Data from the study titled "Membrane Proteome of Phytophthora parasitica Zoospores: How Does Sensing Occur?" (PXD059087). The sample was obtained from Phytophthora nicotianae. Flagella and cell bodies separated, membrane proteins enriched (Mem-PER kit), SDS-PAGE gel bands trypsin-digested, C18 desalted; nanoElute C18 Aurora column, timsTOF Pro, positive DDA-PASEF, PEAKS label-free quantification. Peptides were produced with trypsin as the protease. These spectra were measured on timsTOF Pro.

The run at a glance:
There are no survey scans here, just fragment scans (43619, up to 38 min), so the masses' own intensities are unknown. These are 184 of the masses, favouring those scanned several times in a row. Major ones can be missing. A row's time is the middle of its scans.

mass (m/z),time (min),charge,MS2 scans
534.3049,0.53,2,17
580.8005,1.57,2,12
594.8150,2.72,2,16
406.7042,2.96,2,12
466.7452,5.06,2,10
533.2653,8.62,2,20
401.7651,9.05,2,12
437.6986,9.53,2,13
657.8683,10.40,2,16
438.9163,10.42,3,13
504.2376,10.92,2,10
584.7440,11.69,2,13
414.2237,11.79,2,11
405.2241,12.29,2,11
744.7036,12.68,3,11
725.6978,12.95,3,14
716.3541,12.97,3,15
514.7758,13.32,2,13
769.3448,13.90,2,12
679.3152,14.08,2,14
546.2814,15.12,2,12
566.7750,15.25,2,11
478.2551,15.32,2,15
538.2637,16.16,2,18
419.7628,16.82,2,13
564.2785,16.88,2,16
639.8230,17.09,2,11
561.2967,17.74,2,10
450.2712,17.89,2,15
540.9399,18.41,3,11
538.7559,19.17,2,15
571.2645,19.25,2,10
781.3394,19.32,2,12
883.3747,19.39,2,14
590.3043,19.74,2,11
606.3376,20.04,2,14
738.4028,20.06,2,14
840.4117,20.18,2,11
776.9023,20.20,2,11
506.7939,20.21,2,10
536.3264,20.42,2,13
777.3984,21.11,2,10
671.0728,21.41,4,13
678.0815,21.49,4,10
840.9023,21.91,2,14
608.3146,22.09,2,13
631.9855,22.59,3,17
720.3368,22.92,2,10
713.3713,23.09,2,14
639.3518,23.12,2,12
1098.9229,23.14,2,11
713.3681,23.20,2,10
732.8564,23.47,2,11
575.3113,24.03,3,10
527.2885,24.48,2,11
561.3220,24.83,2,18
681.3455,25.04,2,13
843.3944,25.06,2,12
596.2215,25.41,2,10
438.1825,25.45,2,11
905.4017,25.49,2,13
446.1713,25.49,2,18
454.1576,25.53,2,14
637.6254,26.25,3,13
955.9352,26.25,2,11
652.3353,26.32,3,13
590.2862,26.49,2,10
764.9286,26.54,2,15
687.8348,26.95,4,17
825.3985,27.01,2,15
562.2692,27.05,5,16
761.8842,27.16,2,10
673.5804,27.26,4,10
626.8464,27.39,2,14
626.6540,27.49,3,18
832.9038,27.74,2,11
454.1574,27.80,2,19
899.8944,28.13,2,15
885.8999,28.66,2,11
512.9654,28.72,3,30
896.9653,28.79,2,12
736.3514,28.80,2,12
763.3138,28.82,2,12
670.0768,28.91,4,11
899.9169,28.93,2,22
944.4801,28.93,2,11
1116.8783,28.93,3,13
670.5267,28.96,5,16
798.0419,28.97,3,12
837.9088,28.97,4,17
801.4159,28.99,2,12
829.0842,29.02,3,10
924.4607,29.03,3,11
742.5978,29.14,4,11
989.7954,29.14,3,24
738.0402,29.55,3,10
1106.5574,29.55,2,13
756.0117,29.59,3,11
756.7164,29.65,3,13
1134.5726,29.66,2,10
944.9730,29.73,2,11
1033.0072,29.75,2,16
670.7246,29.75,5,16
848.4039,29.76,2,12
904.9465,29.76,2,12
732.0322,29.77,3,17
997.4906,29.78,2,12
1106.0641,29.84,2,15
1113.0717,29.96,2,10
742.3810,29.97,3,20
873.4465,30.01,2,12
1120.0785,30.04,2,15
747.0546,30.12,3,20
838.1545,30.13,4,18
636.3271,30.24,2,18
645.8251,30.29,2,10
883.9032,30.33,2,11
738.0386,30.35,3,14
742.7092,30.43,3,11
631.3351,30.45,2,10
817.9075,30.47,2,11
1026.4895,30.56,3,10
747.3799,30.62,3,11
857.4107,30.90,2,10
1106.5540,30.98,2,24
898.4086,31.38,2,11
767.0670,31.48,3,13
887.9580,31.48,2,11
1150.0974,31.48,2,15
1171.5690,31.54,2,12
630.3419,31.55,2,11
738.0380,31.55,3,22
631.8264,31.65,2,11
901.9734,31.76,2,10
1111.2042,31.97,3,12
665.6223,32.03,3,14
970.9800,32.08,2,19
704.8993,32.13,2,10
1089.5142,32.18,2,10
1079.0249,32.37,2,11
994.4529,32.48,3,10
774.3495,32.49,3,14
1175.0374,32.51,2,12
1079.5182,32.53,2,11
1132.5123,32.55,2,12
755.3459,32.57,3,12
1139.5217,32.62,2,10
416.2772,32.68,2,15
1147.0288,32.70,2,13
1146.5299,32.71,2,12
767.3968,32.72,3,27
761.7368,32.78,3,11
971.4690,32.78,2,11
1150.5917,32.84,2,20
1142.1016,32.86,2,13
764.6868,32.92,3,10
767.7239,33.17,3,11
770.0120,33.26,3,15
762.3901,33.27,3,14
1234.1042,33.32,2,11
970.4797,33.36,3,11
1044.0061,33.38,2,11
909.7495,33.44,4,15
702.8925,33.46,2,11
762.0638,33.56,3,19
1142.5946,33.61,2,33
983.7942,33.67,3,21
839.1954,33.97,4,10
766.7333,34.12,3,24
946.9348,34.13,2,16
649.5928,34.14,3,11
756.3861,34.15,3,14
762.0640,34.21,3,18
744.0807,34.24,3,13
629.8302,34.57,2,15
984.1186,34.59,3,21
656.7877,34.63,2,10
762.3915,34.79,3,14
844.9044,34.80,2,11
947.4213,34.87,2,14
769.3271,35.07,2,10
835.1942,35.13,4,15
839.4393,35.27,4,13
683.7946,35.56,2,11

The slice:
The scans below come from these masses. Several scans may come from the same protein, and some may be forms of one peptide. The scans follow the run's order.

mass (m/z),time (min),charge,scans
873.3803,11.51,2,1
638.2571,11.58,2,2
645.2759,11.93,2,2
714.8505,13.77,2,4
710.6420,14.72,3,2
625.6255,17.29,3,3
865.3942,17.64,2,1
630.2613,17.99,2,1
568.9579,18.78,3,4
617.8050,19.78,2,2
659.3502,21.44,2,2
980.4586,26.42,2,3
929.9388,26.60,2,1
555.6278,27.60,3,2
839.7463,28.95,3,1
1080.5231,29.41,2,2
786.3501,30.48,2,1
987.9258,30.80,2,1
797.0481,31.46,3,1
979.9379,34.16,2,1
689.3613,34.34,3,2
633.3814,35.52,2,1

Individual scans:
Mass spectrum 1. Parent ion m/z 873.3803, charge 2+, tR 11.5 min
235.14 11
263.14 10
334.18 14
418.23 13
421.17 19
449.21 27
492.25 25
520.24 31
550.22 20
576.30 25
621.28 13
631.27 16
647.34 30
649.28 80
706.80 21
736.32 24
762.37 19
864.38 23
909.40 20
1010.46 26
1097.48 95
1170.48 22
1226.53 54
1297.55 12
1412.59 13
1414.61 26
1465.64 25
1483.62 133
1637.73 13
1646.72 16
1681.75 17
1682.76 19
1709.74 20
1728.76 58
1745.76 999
Assignments: 418.23 (y4); 576.30 (y6); 647.34 (y7); 762.37 (y8); 909.40 (y9); 1010.46 (y10); 1097.48 (y11); 1226.53 (y12); 1297.55 (y13); 1412.59 (y14); 706.80 (y14^2+); 1483.62 (y15); 263.14 (b2); 334.18 (b3); 449.21 (b4); 520.24 (b5); 649.28 (b6); 736.32 (b7); 1170.48 (b11); 631.27 (b6-18); 235.14 (a2); 492.25 (a5); 864.38 (prec-18^2+); 1745.76 (prec); 421.17 (internal YADA)
Sequence: VYADAESTM[Oxidation]DASAAEAK
Confidence: 99%
Alternatives: none
From: Uncharacterized protein (L914_16212, W2MLH1)

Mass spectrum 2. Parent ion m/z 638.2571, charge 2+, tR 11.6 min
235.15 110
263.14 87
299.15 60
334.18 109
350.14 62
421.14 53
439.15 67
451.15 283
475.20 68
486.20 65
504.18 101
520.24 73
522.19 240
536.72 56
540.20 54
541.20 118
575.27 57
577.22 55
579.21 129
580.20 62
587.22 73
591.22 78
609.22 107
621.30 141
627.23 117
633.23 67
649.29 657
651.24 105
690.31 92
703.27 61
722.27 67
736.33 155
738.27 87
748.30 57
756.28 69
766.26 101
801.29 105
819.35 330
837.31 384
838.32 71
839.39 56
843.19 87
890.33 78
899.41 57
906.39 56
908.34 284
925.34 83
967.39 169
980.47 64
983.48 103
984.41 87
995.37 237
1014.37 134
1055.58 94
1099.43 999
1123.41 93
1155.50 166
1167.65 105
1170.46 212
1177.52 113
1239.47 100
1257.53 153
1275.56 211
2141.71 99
Relative to scan 1, the neutral mass is about 470.25 Da lighter. Recurring here: scan 1's b2, b3, b5, b6 and b11. Shifted by that mass: that scan's y9 to 439.15 (y4 here), y11 to 627.23 (y6 here), y12 to 756.28 (y7 here).
Assignments: 439.15 (y4); 540.20 (y5); 627.23 (y6); 756.28 (y7); 263.14 (b2); 334.18 (b3); 520.24 (b5); 649.29 (b6); 984.41 (b9); 1099.43 (b10); 1170.46 (b11); 421.14 (y4-18); 522.19 (y5-18); 609.22 (y6-18); 738.27 (y7-18); 995.37 (y10-18); 819.35 (b8-18); 235.15 (a2); 350.14 (internal YAD); 451.15 (internal STM[Oxidation]D)
Sequence: VYADAESTM[Oxidation]DAS
Confidence: 99%
Alternatives: none
From: Uncharacterized protein (L914_16212, W2MLH1)

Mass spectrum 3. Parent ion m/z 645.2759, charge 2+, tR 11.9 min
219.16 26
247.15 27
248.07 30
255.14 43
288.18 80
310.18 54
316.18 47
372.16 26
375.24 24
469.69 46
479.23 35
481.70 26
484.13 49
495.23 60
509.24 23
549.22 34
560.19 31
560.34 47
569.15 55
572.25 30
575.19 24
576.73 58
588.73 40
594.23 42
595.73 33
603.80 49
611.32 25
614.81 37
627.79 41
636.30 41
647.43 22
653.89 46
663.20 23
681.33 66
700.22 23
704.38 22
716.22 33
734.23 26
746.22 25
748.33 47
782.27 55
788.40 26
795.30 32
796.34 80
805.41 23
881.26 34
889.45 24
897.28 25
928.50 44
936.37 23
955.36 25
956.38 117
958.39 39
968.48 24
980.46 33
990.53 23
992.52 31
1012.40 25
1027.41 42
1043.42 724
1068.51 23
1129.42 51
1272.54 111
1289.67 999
Assignments: 310.18 (y2); 681.33 (y6); 796.34 (y7); 956.38 (y8); 1043.42 (y9); 247.15 (b2); 795.30 (b7); 469.69 (y8-18^2+)
Sequence: FVSC[Carbamidomethyl]DADNAYK
Confidence: 99%
Alternatives: none
From: Uncharacterized protein (L914_16212, W2MLH1)

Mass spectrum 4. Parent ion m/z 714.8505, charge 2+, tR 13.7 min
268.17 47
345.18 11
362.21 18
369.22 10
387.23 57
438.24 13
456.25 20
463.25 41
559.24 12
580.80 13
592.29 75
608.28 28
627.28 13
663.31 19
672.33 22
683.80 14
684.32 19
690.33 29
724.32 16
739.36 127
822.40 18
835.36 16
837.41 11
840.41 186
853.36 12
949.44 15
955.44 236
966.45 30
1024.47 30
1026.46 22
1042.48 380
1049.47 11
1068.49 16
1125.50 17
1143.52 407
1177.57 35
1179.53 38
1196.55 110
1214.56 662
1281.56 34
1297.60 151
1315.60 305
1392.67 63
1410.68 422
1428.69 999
Assignments: 362.21 (y3); 463.25 (y4); 592.29 (y5); 739.36 (y6); 840.41 (y7); 955.44 (y8); 1042.48 (y9); 1143.52 (y10); 1214.56 (y11); 1315.60 (y12); 387.23 (b4); 690.33 (b7); 837.41 (b8); 966.45 (b9); 345.18 (y3-17); 822.40 (y7-18); 1024.47 (y9-18); 1125.50 (y10-18); 1196.55 (y11-18); 1297.60 (y12-18); 268.17 (b3-18); 369.22 (b4-18); 456.25 (b5-18); 1049.47 (b10-18); 1428.69 (prec)
Sequence: ITATSDTFETNTK
Confidence: 99%
Alternatives: none
From: Uncharacterized protein (L914_16212, W2MLH1)

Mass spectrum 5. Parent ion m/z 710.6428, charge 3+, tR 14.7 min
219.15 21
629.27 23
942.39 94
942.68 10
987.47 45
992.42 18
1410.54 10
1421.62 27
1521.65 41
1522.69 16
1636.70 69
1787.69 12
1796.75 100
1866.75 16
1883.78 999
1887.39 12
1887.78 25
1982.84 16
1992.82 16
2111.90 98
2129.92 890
Relative to scan 3, this peptide measures about 840.37 Da heavier. Moved by the same mass: scan 3's y7 to 1636.70 (y15 here), y8 to 1796.75 (y16 here), y9 to 1883.78 (y17 here).
Assignments: 987.47 (y9); 1636.70 (y15); 1796.75 (y16); 1883.78 (y17); 942.39 (y17^2+); 1982.84 (y18); 1787.69 (b16); 992.42 (b18^2+); 1866.75 (b17-18); 219.15 (a2); 2129.92 (prec)
Sequence: FVSC[Carbamidomethyl]DADNAYKDDNGDPVK
Confidence: 90%
Alternatives: none
From: Uncharacterized protein (L914_16212, W2MLH1)

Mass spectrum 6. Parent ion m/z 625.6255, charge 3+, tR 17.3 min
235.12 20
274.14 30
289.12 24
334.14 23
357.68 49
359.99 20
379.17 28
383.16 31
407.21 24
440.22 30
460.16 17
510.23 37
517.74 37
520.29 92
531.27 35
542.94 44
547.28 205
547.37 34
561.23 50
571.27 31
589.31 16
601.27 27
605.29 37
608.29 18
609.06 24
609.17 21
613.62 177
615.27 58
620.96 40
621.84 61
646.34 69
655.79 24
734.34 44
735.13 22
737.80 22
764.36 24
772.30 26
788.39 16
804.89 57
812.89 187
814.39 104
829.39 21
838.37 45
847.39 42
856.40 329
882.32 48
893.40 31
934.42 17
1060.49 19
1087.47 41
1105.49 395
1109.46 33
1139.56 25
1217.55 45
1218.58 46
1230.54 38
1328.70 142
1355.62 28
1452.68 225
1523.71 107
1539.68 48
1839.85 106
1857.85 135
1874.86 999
Assignments: 547.28 (y5); 274.14 (y5^2+); 646.34 (y6); 893.40 (y8); 1105.49 (y10); 1218.58 (y11); 1355.62 (y12); 1452.68 (y13); 1523.71 (y14); 812.89 (y15^2+); 856.40 (y16^2+); 571.27 (y16^3+); 615.27 (b11^2+); 1087.47 (y10-18); 847.39 (y16-18^2+); 334.14 (b3-18); 1874.86 (prec)
Sequence: YSTAPHIPDSC[Carbamidomethyl]VPDSTK
Confidence: 99%
Alternatives: none
From: Uncharacterized protein (L914_16212, W2MLH1)

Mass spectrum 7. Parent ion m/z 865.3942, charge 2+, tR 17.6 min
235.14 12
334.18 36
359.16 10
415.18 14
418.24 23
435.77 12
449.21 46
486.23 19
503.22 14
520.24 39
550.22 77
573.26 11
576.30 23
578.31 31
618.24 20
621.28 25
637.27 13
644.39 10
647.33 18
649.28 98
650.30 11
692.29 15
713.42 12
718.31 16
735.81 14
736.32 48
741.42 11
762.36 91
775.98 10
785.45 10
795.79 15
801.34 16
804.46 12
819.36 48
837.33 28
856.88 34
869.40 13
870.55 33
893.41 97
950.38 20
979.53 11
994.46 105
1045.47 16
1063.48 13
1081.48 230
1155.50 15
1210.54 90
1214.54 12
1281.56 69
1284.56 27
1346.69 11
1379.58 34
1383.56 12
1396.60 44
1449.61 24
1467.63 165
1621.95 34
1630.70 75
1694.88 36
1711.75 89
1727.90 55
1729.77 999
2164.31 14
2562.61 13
Relative to scan 1, this peptide measures about 15.97 Da lighter. Recurring here: scan 1's b3, b4, b5, b6, b7, y6, y7 and y8. Shifted by that mass: scan 1's y9 to 893.41, y12 to 1210.54, y13 to 1281.56, y14 to 1396.60, y15 to 1467.63.
Assignments: 576.30 (y6); 647.33 (y7); 762.36 (y8); 893.41 (y9); 994.46 (y10); 1081.48 (y11); 1210.54 (y12); 1281.56 (y13); 1396.60 (y14); 1467.63 (y15); 1630.70 (y16); 334.18 (b3); 449.21 (b4); 520.24 (b5); 649.28 (b6); 736.32 (b7); 1383.56 (b14); 1063.48 (y11-18); 1379.58 (y14-17); 1449.61 (y15-18); 718.31 (b7-18); 819.36 (b8-18); 950.38 (b9-18); 856.88 (prec-17^2+); 1729.77 (prec); 359.16 (internal SAAE)
Sequence: VYADAESTMDASAAEAK
Confidence: 90%
Alternatives: none
From: Uncharacterized protein (L914_16212, W2MLH1)

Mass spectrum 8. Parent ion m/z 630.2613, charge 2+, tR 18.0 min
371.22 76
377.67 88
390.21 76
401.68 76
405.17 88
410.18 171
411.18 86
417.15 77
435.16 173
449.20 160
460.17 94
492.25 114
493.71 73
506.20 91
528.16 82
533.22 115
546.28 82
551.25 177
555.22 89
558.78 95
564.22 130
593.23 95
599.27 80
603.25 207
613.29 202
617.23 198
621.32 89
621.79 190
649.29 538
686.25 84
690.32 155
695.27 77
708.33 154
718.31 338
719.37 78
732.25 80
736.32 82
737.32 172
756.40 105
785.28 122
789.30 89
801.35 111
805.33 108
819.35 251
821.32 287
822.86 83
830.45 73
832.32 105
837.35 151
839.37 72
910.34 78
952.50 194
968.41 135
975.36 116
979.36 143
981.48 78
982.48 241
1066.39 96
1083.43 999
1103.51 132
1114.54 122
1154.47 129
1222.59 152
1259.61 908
Against scan 2, this peptide measures about 15.99 Da lighter. Shared peaks include that scan's b6. Shifted by that mass: scan 2's b9 to 968.41, b10 to 1083.43, b11 to 1154.47.
Assignments: 449.20 (b4); 649.29 (b6); 736.32 (b7); 837.35 (b8); 968.41 (b9); 1083.43 (b10); 1154.47 (b11); 506.20 (y5-18); 593.23 (y6-18); 979.36 (y10-18); 718.31 (b7-18); 819.35 (b8-18); 708.33 (a7)
Sequence: VYADAESTMDAS
Confidence: 99%
Alternatives: none
From: Uncharacterized protein (L914_16212, W2MLH1)

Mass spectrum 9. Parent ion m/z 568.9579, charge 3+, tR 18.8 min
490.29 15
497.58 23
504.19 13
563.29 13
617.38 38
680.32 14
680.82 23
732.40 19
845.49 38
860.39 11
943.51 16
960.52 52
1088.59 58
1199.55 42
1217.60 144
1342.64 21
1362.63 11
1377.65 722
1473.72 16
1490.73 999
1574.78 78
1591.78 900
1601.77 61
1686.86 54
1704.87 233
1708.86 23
Assignments: 617.38 (y5); 732.40 (y6); 845.49 (y7); 960.52 (y8); 1217.60 (y10); 1377.65 (y11); 1490.73 (y12); 497.58 (y12^3+); 1591.78 (y13); 860.39 (b7); 680.32 (y11-18^2+); 680.82 (y11-17^2+); 1473.72 (y12-17); 1199.55 (b10-17); 563.29 (prec-17^3+); 1704.87 (prec)
Sequence: ITLC[Carbamidomethyl]EQDLDKNTVR
Confidence: 99%
Alternatives: none
From: Uncharacterized protein (L914_16212, W2MLH1)

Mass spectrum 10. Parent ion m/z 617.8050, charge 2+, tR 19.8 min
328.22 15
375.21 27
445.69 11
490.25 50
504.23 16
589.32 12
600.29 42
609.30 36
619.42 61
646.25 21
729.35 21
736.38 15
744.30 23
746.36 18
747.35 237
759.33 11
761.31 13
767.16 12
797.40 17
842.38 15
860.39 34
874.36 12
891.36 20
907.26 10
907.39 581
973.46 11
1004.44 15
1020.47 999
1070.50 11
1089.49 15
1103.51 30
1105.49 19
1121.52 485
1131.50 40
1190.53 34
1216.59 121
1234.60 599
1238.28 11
Compared with scan 9, the neutral mass is about 470.26 Da lighter. Recurring here: that scan's b7. Moved by the same mass: scan 9's y8 to 490.25 (y4 here), y10 to 747.35 (y6 here), y11 to 907.39 (y7 here), y12 to 1020.47 (y8 here), y13 to 1121.52 (y9 here).
Assignments: 490.25 (y4); 747.35 (y6); 907.39 (y7); 1020.47 (y8); 1121.52 (y9); 328.22 (b3); 860.39 (b7); 973.46 (b8); 729.35 (y6-18); 1103.51 (y9-18); 842.38 (b7-18); 1234.60 (prec)
Sequence: ITLC[Carbamidomethyl]EQDLDK
Confidence: 99%
Alternatives: none
From: Uncharacterized protein (L914_16212, W2MLH1)

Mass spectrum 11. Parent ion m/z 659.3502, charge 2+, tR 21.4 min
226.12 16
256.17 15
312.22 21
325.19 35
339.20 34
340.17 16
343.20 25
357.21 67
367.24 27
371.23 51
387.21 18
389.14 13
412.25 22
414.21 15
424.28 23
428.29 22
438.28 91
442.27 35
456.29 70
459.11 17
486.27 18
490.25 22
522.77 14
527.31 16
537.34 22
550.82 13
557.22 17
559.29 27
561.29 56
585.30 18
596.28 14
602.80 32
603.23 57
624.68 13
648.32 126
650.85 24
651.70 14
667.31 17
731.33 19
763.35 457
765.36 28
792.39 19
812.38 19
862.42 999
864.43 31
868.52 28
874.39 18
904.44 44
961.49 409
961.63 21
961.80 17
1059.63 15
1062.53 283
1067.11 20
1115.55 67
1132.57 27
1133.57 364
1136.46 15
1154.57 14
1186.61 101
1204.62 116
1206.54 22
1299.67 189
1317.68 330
Assignments: 490.25 (y4); 561.29 (y5); 648.32 (y6); 763.35 (y7); 862.42 (y8); 961.49 (y9); 1062.53 (y10); 1133.57 (y11); 1204.62 (y12); 602.80 (y12^2+); 256.17 (b3); 357.21 (b4); 456.29 (b5); 522.77 (y10-18^2+); 1115.55 (y11-18); 1186.61 (y12-18); 339.20 (b4-18); 438.28 (b5-18); 537.34 (b6-18); 428.29 (a5); 650.85 (prec-17^2+); 343.20 (internal AATV)
Sequence: IAATVVDSADDIK
Confidence: 99%
Alternatives: none
From: Uncharacterized protein (L914_16212, W2MLH1)

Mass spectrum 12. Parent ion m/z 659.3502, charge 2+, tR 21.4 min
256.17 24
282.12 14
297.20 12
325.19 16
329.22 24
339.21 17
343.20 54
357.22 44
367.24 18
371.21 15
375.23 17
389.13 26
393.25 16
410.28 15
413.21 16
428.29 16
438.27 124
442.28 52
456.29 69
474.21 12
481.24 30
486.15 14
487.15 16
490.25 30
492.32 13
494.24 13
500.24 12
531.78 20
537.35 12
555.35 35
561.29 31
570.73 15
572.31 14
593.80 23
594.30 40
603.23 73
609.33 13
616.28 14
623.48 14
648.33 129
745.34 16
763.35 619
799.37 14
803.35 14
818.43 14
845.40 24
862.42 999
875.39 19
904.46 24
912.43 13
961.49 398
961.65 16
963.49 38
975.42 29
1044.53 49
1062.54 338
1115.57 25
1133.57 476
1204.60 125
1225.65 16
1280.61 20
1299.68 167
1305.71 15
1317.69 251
Same precursor as scan 11 and at about the same time. The peaks in common include that scan's y5, y6, y7, y8, y9, y10, y11 and y12.
Assignments: 375.23 (y3); 490.25 (y4); 561.29 (y5); 648.33 (y6); 763.35 (y7); 862.42 (y8); 961.49 (y9); 481.24 (y9^2+); 1062.54 (y10); 531.78 (y10^2+); 1133.57 (y11); 1204.60 (y12); 256.17 (b3); 357.22 (b4); 456.29 (b5); 555.35 (b6); 745.34 (y7-18); 845.40 (y8-17); 1044.53 (y10-18); 1115.57 (y11-18); 593.80 (y12-18^2+); 594.30 (y12-17^2+); 339.21 (b4-18); 438.27 (b5-18); 537.35 (b6-18); 329.22 (a4); 428.29 (a5); 1317.69 (prec); 343.20 (internal AATV); 389.13 (internal DSAD)
Sequence: IAATVVDSADDIK
Confidence: 99%
Alternatives: none
From: Uncharacterized protein (L914_16212, W2MLH1)

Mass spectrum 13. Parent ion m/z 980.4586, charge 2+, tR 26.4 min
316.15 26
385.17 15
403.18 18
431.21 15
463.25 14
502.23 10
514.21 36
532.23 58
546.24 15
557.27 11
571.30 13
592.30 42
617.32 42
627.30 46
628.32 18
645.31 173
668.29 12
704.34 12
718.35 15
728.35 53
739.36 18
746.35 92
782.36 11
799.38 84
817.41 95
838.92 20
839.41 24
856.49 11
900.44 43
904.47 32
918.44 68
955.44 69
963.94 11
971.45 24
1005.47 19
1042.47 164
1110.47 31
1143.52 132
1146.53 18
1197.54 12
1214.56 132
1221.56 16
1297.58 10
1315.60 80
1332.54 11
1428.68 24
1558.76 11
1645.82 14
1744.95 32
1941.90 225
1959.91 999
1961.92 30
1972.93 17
Relative to scan 4, the neutral mass is about 531.22 Da heavier. Recurring here: scan 4's y4, y5, y6, y8, y9, y10, y11 and y12. Moved by the same mass: scan 4's b4 to 918.44 (b9 here), b7 to 1221.56 (b12 here).
Assignments: 463.25 (y4); 592.30 (y5); 739.36 (y6); 955.44 (y8); 1042.47 (y9); 1143.52 (y10); 1214.56 (y11); 1315.60 (y12); 1428.68 (y13); 316.15 (b3); 403.18 (b4); 532.23 (b5); 645.31 (b6); 746.35 (b7); 817.41 (b8); 918.44 (b9); 1005.47 (b10); 1221.56 (b12); 1197.54 (y11-17); 1297.58 (y12-18); 385.17 (b4-18); 514.21 (b5-18); 627.30 (b6-18); 728.35 (b7-18); 799.38 (b8-18); 900.44 (b9-18); 617.32 (a6); 971.45 (prec-18^2+); 1959.91 (prec); 431.21 (internal SEIT)
Sequence: TDVSEITATSDTFETNTK
Confidence: 99%
Alternatives: none
From: Uncharacterized protein (L914_16212, W2MLH1)

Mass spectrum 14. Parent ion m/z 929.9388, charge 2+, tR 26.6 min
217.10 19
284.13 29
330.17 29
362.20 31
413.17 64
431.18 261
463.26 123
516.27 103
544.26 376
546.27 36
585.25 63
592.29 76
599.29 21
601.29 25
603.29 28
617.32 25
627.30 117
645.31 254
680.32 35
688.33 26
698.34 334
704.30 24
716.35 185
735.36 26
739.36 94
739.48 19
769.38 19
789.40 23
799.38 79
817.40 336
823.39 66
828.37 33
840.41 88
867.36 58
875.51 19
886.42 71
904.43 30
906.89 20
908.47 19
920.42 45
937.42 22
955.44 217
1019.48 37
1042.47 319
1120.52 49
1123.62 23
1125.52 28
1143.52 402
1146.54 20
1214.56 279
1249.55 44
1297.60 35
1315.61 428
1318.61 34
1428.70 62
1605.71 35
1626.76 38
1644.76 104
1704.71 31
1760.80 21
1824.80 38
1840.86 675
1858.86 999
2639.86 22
Against scan 13, this peptide measures about 101.04 Da lighter. Shared peaks include scan 13's y5, y6, y8, y9, y10, y11, y12 and y13. Moved by the same mass: scan 13's b5 to 431.18 (b4 here), b6 to 544.26 (b5 here), b7 to 645.31 (b6 here), b9 to 817.40 (b8 here), b10 to 904.43 (b9 here).
Assignments: 362.20 (y3); 463.26 (y4); 592.29 (y5); 739.36 (y6); 840.41 (y7); 955.44 (y8); 1042.47 (y9); 1143.52 (y10); 1214.56 (y11); 1315.61 (y12); 1428.70 (y13); 1644.76 (y15); 431.18 (b4); 544.26 (b5); 645.31 (b6); 716.35 (b7); 817.40 (b8); 904.43 (b9); 823.39 (y7-17); 937.42 (y8-18); 1125.52 (y10-18); 1297.60 (y12-18); 1626.76 (y15-18); 284.13 (b3-18); 413.17 (b4-18); 627.30 (b6-18); 698.34 (b7-18); 799.38 (b8-18); 886.42 (b9-18); 1249.55 (b12-18); 516.27 (a5); 617.32 (a6); 789.40 (a8); 1858.86 (prec); 330.17 (internal SEI)
Sequence: DVSEITATSDTFETNTK
Confidence: 99%
Alternatives: none
From: Uncharacterized protein (L914_16212, W2MLH1)

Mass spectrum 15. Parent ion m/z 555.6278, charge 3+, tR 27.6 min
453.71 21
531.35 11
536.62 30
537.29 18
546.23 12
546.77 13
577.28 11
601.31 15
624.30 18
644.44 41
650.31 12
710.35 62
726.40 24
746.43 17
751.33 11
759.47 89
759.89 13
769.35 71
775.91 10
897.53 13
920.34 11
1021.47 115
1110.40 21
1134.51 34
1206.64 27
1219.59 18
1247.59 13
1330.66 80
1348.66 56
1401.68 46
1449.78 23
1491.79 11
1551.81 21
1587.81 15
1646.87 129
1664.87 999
Assignments: 531.35 (y5); 644.44 (y6); 759.47 (y7); 1206.64 (y10); 1449.78 (y12); 775.91 (y13^2+); 769.35 (b7); 453.71 (b8^2+); 1134.51 (b10); 1247.59 (b11); 624.30 (b11^2+); 1348.66 (b12); 710.35 (b13^2+); 759.89 (b14^2+); 751.33 (b7-18); 1330.66 (b12-18); 1401.68 (b13-18); 1664.87 (prec)
Sequence: GGTDKFYHDLITAVK
Confidence: 99%
Alternatives: none
From: Uncharacterized protein (L914_16212, W2MLH1)

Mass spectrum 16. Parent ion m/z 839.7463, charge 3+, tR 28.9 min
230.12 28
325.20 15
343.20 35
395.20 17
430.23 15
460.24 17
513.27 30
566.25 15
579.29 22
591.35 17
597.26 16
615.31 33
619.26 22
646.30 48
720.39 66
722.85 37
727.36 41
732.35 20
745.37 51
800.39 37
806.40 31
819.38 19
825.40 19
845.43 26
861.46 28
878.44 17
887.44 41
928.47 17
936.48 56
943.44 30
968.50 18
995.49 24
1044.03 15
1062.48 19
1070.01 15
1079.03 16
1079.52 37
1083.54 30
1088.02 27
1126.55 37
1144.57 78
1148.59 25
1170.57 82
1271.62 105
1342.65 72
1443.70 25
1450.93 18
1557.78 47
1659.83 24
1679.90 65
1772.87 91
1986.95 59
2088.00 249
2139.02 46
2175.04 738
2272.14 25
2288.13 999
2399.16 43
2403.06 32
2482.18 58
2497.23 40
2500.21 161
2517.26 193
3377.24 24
Assignments: 591.35 (y5); 720.39 (y6); 968.50 (y8); 1083.54 (y9); 1170.57 (y10); 1271.62 (y11); 1342.65 (y12); 1443.70 (y13); 1772.87 (y16); 936.48 (y17^2+); 1986.95 (y18); 2088.00 (y19); 2175.04 (y20); 1088.02 (y20^2+); 2288.13 (y21); 1144.57 (y21^2+); 343.20 (b3); 430.23 (b4); 646.30 (b6); 745.37 (b7); 1079.03 (y20-18^2+); 1079.52 (y20-17^2+); 2399.16 (y22-17); 513.27 (b5-18); 727.36 (b7-18); 943.44 (b9-18)
Sequence: TQLSTDVSEITATSDTFETNTKK
Confidence: 99%
Alternatives: none
From: Uncharacterized protein (L914_16212, W2MLH1)

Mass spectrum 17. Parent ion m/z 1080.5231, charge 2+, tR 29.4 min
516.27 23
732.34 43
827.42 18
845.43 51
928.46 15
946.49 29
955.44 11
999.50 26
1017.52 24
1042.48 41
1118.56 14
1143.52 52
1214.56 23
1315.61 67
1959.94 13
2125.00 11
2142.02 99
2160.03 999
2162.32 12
Relative to scan 13, the neutral mass is about 200.13 Da heavier. The peaks in common include that scan's y8, y9, y10, y11 and y12. Moved by the same mass: that scan's b5 to 732.34 (b7 here), b6 to 845.43 (b8 here), b7 to 946.49 (b9 here), b8 to 1017.52 (b10 here), b9 to 1118.56 (b11 here).
Assignments: 955.44 (y8); 1042.48 (y9); 1143.52 (y10); 1214.56 (y11); 1315.61 (y12); 1959.94 (y18); 516.27 (b5); 732.34 (b7); 845.43 (b8); 946.49 (b9); 1017.52 (b10); 1118.56 (b11); 827.42 (b8-18); 928.46 (b9-18); 999.50 (b10-18); 2160.03 (prec)
Sequence: LSTDVSEITATSDTFETNTK
Confidence: 90%
Alternatives: none
From: Uncharacterized protein (L914_16212, W2MLH1)

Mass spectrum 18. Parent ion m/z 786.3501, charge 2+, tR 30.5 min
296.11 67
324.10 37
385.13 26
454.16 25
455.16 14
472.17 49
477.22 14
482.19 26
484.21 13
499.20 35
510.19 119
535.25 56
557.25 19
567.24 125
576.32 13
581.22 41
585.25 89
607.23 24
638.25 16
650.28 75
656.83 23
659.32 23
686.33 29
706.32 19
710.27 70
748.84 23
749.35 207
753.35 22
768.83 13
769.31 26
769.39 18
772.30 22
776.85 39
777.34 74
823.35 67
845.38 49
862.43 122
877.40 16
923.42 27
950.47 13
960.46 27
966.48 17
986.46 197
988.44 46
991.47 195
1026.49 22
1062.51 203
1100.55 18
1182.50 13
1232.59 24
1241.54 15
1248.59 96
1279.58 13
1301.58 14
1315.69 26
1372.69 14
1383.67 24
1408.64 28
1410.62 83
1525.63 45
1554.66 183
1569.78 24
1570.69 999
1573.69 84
Assignments: 535.25 (y5); 650.28 (y6); 749.35 (y7); 862.43 (y8); 991.47 (y9); 1062.51 (y10); 1248.59 (y11); 324.10 (b2); 510.19 (b3); 581.22 (b4); 710.27 (b5); 823.35 (b6); 296.11 (a2); 482.19 (a3); 777.34 (prec-18^2+)
Sequence: C[Carbamidomethyl]YWAEIVDGDTSR
Confidence: 99%
Alternatives: none
From: Uncharacterized protein (L914_16212, W2MLH1)

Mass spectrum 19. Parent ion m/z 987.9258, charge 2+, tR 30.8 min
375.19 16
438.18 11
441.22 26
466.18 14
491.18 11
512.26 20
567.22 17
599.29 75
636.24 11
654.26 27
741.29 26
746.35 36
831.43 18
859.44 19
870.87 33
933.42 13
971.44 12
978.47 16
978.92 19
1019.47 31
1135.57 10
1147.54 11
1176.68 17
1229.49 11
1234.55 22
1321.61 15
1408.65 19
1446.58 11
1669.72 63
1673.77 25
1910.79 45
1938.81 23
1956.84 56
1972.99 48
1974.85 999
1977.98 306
Assignments: 441.22 (y3); 512.26 (y4); 599.29 (y5); 746.35 (y6); 859.44 (y7); 1019.47 (y8); 1147.54 (y9); 1234.55 (y10); 1321.61 (y11); 1408.65 (y12); 1669.72 (y14); 870.87 (y15^2+); 466.18 (b4); 567.22 (b5); 654.26 (b6); 741.29 (b7); 1229.49 (b11); 636.24 (b6-18); 1446.58 (b13-17); 438.18 (a4); 978.92 (prec-18^2+); 1974.85 (prec)
Sequence: AYAC[Carbamidomethyl]TSSSQC[Carbamidomethyl]LFSAFM[Oxidation]K
Confidence: 99%
Alternatives: none
From: Uncharacterized protein (L914_16212, W2MLH1)

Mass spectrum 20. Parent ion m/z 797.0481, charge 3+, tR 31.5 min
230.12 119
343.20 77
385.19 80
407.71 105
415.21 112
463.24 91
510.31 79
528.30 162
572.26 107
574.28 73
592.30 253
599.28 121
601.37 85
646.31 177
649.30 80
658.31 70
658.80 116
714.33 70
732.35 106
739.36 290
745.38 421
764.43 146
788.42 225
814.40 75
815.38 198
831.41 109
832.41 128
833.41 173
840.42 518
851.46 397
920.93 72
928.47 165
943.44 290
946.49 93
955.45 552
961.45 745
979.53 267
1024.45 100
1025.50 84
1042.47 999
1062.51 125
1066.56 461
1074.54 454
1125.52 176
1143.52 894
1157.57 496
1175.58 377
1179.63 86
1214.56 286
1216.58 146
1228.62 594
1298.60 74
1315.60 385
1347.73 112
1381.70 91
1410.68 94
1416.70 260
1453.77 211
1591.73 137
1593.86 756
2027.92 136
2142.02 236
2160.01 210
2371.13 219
Compared with scan 16, this peptide measures about 128.09 Da lighter. Recurring here: that scan's b3, b6 and b7. Shifted by that mass: scan 16's y6 to 592.30 (y5 here), y8 to 840.42 (y7 here), y9 to 955.45 (y8 here), y10 to 1042.47 (y9 here), y11 to 1143.52 (y10 here).
Assignments: 592.30 (y5); 739.36 (y6); 840.42 (y7); 955.45 (y8); 1042.47 (y9); 1143.52 (y10); 572.26 (y10^2+); 1214.56 (y11); 1315.60 (y12); 658.31 (y12^2+); 2160.01 (y20); 230.12 (b2); 343.20 (b3); 646.31 (b6); 745.38 (b7); 832.41 (b8); 961.45 (b9); 1074.54 (b10); 1175.58 (b11); 2027.92 (b19); 574.28 (y5-18); 1024.45 (y9-18); 1125.52 (y10-18); 649.30 (y12-18^2+); 1410.68 (y13-18); 920.93 (y17-18^2+); 2142.02 (y20-18); 814.40 (b8-18); 815.38 (b8-17); 943.44 (b9-18); 1157.57 (b11-18); 1228.62 (b12-18); 1416.70 (b14-18)
Sequence: TQLSTDVSEITATSDTFETNTK
Confidence: 99%
Alternatives: none
From: Uncharacterized protein (L914_16212, W2MLH1)
Looks chimeric with: LVDSLSQSYDVIVR [z=2] - 528.30 (b5); 601.37 (y5); 764.43 (y6); 851.46 (y7); 979.53 (y8); 1066.56 (y9); 1381.70 (y12)

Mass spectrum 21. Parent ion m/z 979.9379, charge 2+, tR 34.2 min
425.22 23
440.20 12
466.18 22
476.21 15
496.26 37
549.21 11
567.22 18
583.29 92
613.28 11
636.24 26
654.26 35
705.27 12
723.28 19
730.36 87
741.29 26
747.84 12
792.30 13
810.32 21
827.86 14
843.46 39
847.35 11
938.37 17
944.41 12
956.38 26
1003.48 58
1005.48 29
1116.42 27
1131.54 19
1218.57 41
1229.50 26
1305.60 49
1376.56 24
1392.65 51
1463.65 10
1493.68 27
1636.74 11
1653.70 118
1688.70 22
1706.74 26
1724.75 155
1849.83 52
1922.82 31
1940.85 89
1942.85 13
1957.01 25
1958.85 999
Against scan 19, this peptide measures about 15.98 Da lighter. The peaks in common include scan 19's b4, b5, b6, b7 and b11. Shifted by that mass: that scan's y6 to 730.36, y7 to 843.46, y8 to 1003.48, y9 to 1131.54, y10 to 1218.57.
Assignments: 425.22 (y3); 496.26 (y4); 583.29 (y5); 730.36 (y6); 843.46 (y7); 1003.48 (y8); 1131.54 (y9); 1218.57 (y10); 1305.60 (y11); 1392.65 (y12); 1493.68 (y13); 1653.70 (y14); 1724.75 (y15); 944.41 (y16^2+); 466.18 (b4); 567.22 (b5); 654.26 (b6); 741.29 (b7); 956.38 (b9); 1116.42 (b10); 1229.50 (b11); 1376.56 (b12); 1706.74 (y15-18); 549.21 (b5-18); 636.24 (b6-18); 723.28 (b7-18); 810.32 (b8-18); 938.37 (b9-18); 1958.85 (prec)
Sequence: AYAC[Carbamidomethyl]TSSSQC[Carbamidomethyl]LFSAFMK
Confidence: 90%
Alternatives: none
From: Uncharacterized protein (L914_16212, W2MLH1)

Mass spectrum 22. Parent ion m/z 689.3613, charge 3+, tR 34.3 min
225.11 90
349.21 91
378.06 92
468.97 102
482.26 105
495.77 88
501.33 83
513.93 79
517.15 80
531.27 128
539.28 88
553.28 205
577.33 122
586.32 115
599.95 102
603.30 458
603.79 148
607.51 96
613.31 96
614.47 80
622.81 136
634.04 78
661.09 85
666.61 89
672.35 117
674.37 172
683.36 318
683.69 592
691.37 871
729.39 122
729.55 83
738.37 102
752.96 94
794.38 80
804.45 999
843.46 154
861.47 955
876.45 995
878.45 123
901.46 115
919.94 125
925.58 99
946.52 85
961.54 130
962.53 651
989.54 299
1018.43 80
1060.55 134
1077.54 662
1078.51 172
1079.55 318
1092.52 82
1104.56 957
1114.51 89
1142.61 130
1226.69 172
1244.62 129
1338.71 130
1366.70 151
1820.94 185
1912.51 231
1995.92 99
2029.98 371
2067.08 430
Assignments: 349.21 (y3); 577.33 (y5); 691.37 (y6); 804.45 (y7); 861.47 (y8); 962.53 (y9); 1077.54 (y10); 539.28 (y10^2+); 919.94 (y17^2+); 729.39 (b7); 876.45 (b8); 989.54 (b9); 1104.56 (b10); 603.30 (b11^2+); 843.46 (y8-18); 1244.62 (b12-18); 622.81 (b12-18^2+); 794.38 (b15-17^2+); 901.46 (b17-17^2+); 961.54 (a9); 683.36 (prec-18^3+); 683.69 (prec-17^3+)
Sequence: VKLDGTDFIDTGLNDLTTK
Confidence: 99%
Alternatives: none
From: Uncharacterized protein (L914_16212, W2MLH1)

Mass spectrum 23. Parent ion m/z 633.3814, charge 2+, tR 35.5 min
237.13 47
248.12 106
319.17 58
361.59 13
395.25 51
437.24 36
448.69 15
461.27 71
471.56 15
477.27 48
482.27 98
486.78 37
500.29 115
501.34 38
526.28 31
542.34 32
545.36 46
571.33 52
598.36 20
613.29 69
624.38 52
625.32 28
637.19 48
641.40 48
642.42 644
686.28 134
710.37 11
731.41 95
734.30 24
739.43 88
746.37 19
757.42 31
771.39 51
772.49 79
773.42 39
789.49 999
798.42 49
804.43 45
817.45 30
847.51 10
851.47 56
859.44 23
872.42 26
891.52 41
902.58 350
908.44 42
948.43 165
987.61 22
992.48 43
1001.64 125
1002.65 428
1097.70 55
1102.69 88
Assignments: 545.36 (y5); 642.42 (y6); 789.49 (y7); 395.25 (y7^2+); 902.58 (y8); 1001.64 (y9); 1102.69 (y10); 477.27 (b4); 237.13 (a2); 624.38 (prec-18^2+)
Sequence: YTVIFPLATLK
Confidence: 99%
Alternatives: none
From: Uncharacterized protein (L914_16212, W2MLH1)

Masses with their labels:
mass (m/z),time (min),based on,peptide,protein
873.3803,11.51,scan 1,VYADAESTM[Oxidation]DASAAEAK,Uncharacterized protein (W2MLH1)
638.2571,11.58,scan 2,VYADAESTM[Oxidation]DAS,Uncharacterized protein (W2MLH1)
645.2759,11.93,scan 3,FVSC[Carbamidomethyl]DADNAYK,Uncharacterized protein (W2MLH1)
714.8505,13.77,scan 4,ITATSDTFETNTK,Uncharacterized protein (W2MLH1)
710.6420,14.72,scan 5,FVSC[Carbamidomethyl]DADNAYKDDNGDPVK,Uncharacterized protein (W2MLH1)
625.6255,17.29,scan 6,YSTAPHIPDSC[Carbamidomethyl]VPDSTK,Uncharacterized protein (W2MLH1)
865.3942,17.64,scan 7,VYADAESTMDASAAEAK,Uncharacterized protein (W2MLH1)
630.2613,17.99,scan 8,VYADAESTMDAS,Uncharacterized protein (W2MLH1)
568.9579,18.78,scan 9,ITLC[Carbamidomethyl]EQDLDKNTVR,Uncharacterized protein (W2MLH1)
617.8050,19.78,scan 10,ITLC[Carbamidomethyl]EQDLDK,Uncharacterized protein (W2MLH1)
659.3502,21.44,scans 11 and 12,IAATVVDSADDIK,Uncharacterized protein (W2MLH1)
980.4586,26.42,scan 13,TDVSEITATSDTFETNTK,Uncharacterized protein (W2MLH1)
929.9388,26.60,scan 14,DVSEITATSDTFETNTK,Uncharacterized protein (W2MLH1)
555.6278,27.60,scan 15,GGTDKFYHDLITAVK,Uncharacterized protein (W2MLH1)
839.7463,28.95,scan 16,TQLSTDVSEITATSDTFETNTKK,Uncharacterized protein (W2MLH1)
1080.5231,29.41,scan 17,LSTDVSEITATSDTFETNTK,Uncharacterized protein (W2MLH1)
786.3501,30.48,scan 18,C[Carbamidomethyl]YWAEIVDGDTSR,Uncharacterized protein (W2MLH1)
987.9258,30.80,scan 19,AYAC[Carbamidomethyl]TSSSQC[Carbamidomethyl]LFSAFM[Oxidation]K,Uncharacterized protein (W2MLH1)
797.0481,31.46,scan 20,TQLSTDVSEITATSDTFETNTK,Uncharacterized protein (W2MLH1)
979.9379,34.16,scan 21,AYAC[Carbamidomethyl]TSSSQC[Carbamidomethyl]LFSAFMK,Uncharacterized protein (W2MLH1)
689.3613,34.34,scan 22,VKLDGTDFIDTGLNDLTTK,Uncharacterized protein (W2MLH1)
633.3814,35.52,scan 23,YTVIFPLATLK,Uncharacterized protein (W2MLH1)

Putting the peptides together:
- Scans 1, 2, 3, 4, 5, 6, 7, 8, 9, 10, 11, 12, 13, 14, 15, 16, 17, 18, 19, 20, 21, 22 and 23: 19 peptides of Uncharacterized protein (L914_16212, W2MLH1). These scans cover residues 99-146, 172-184, 187-203, 317-348, 356-372, 700-716, 719-729 and 737-759 of its 854 residues.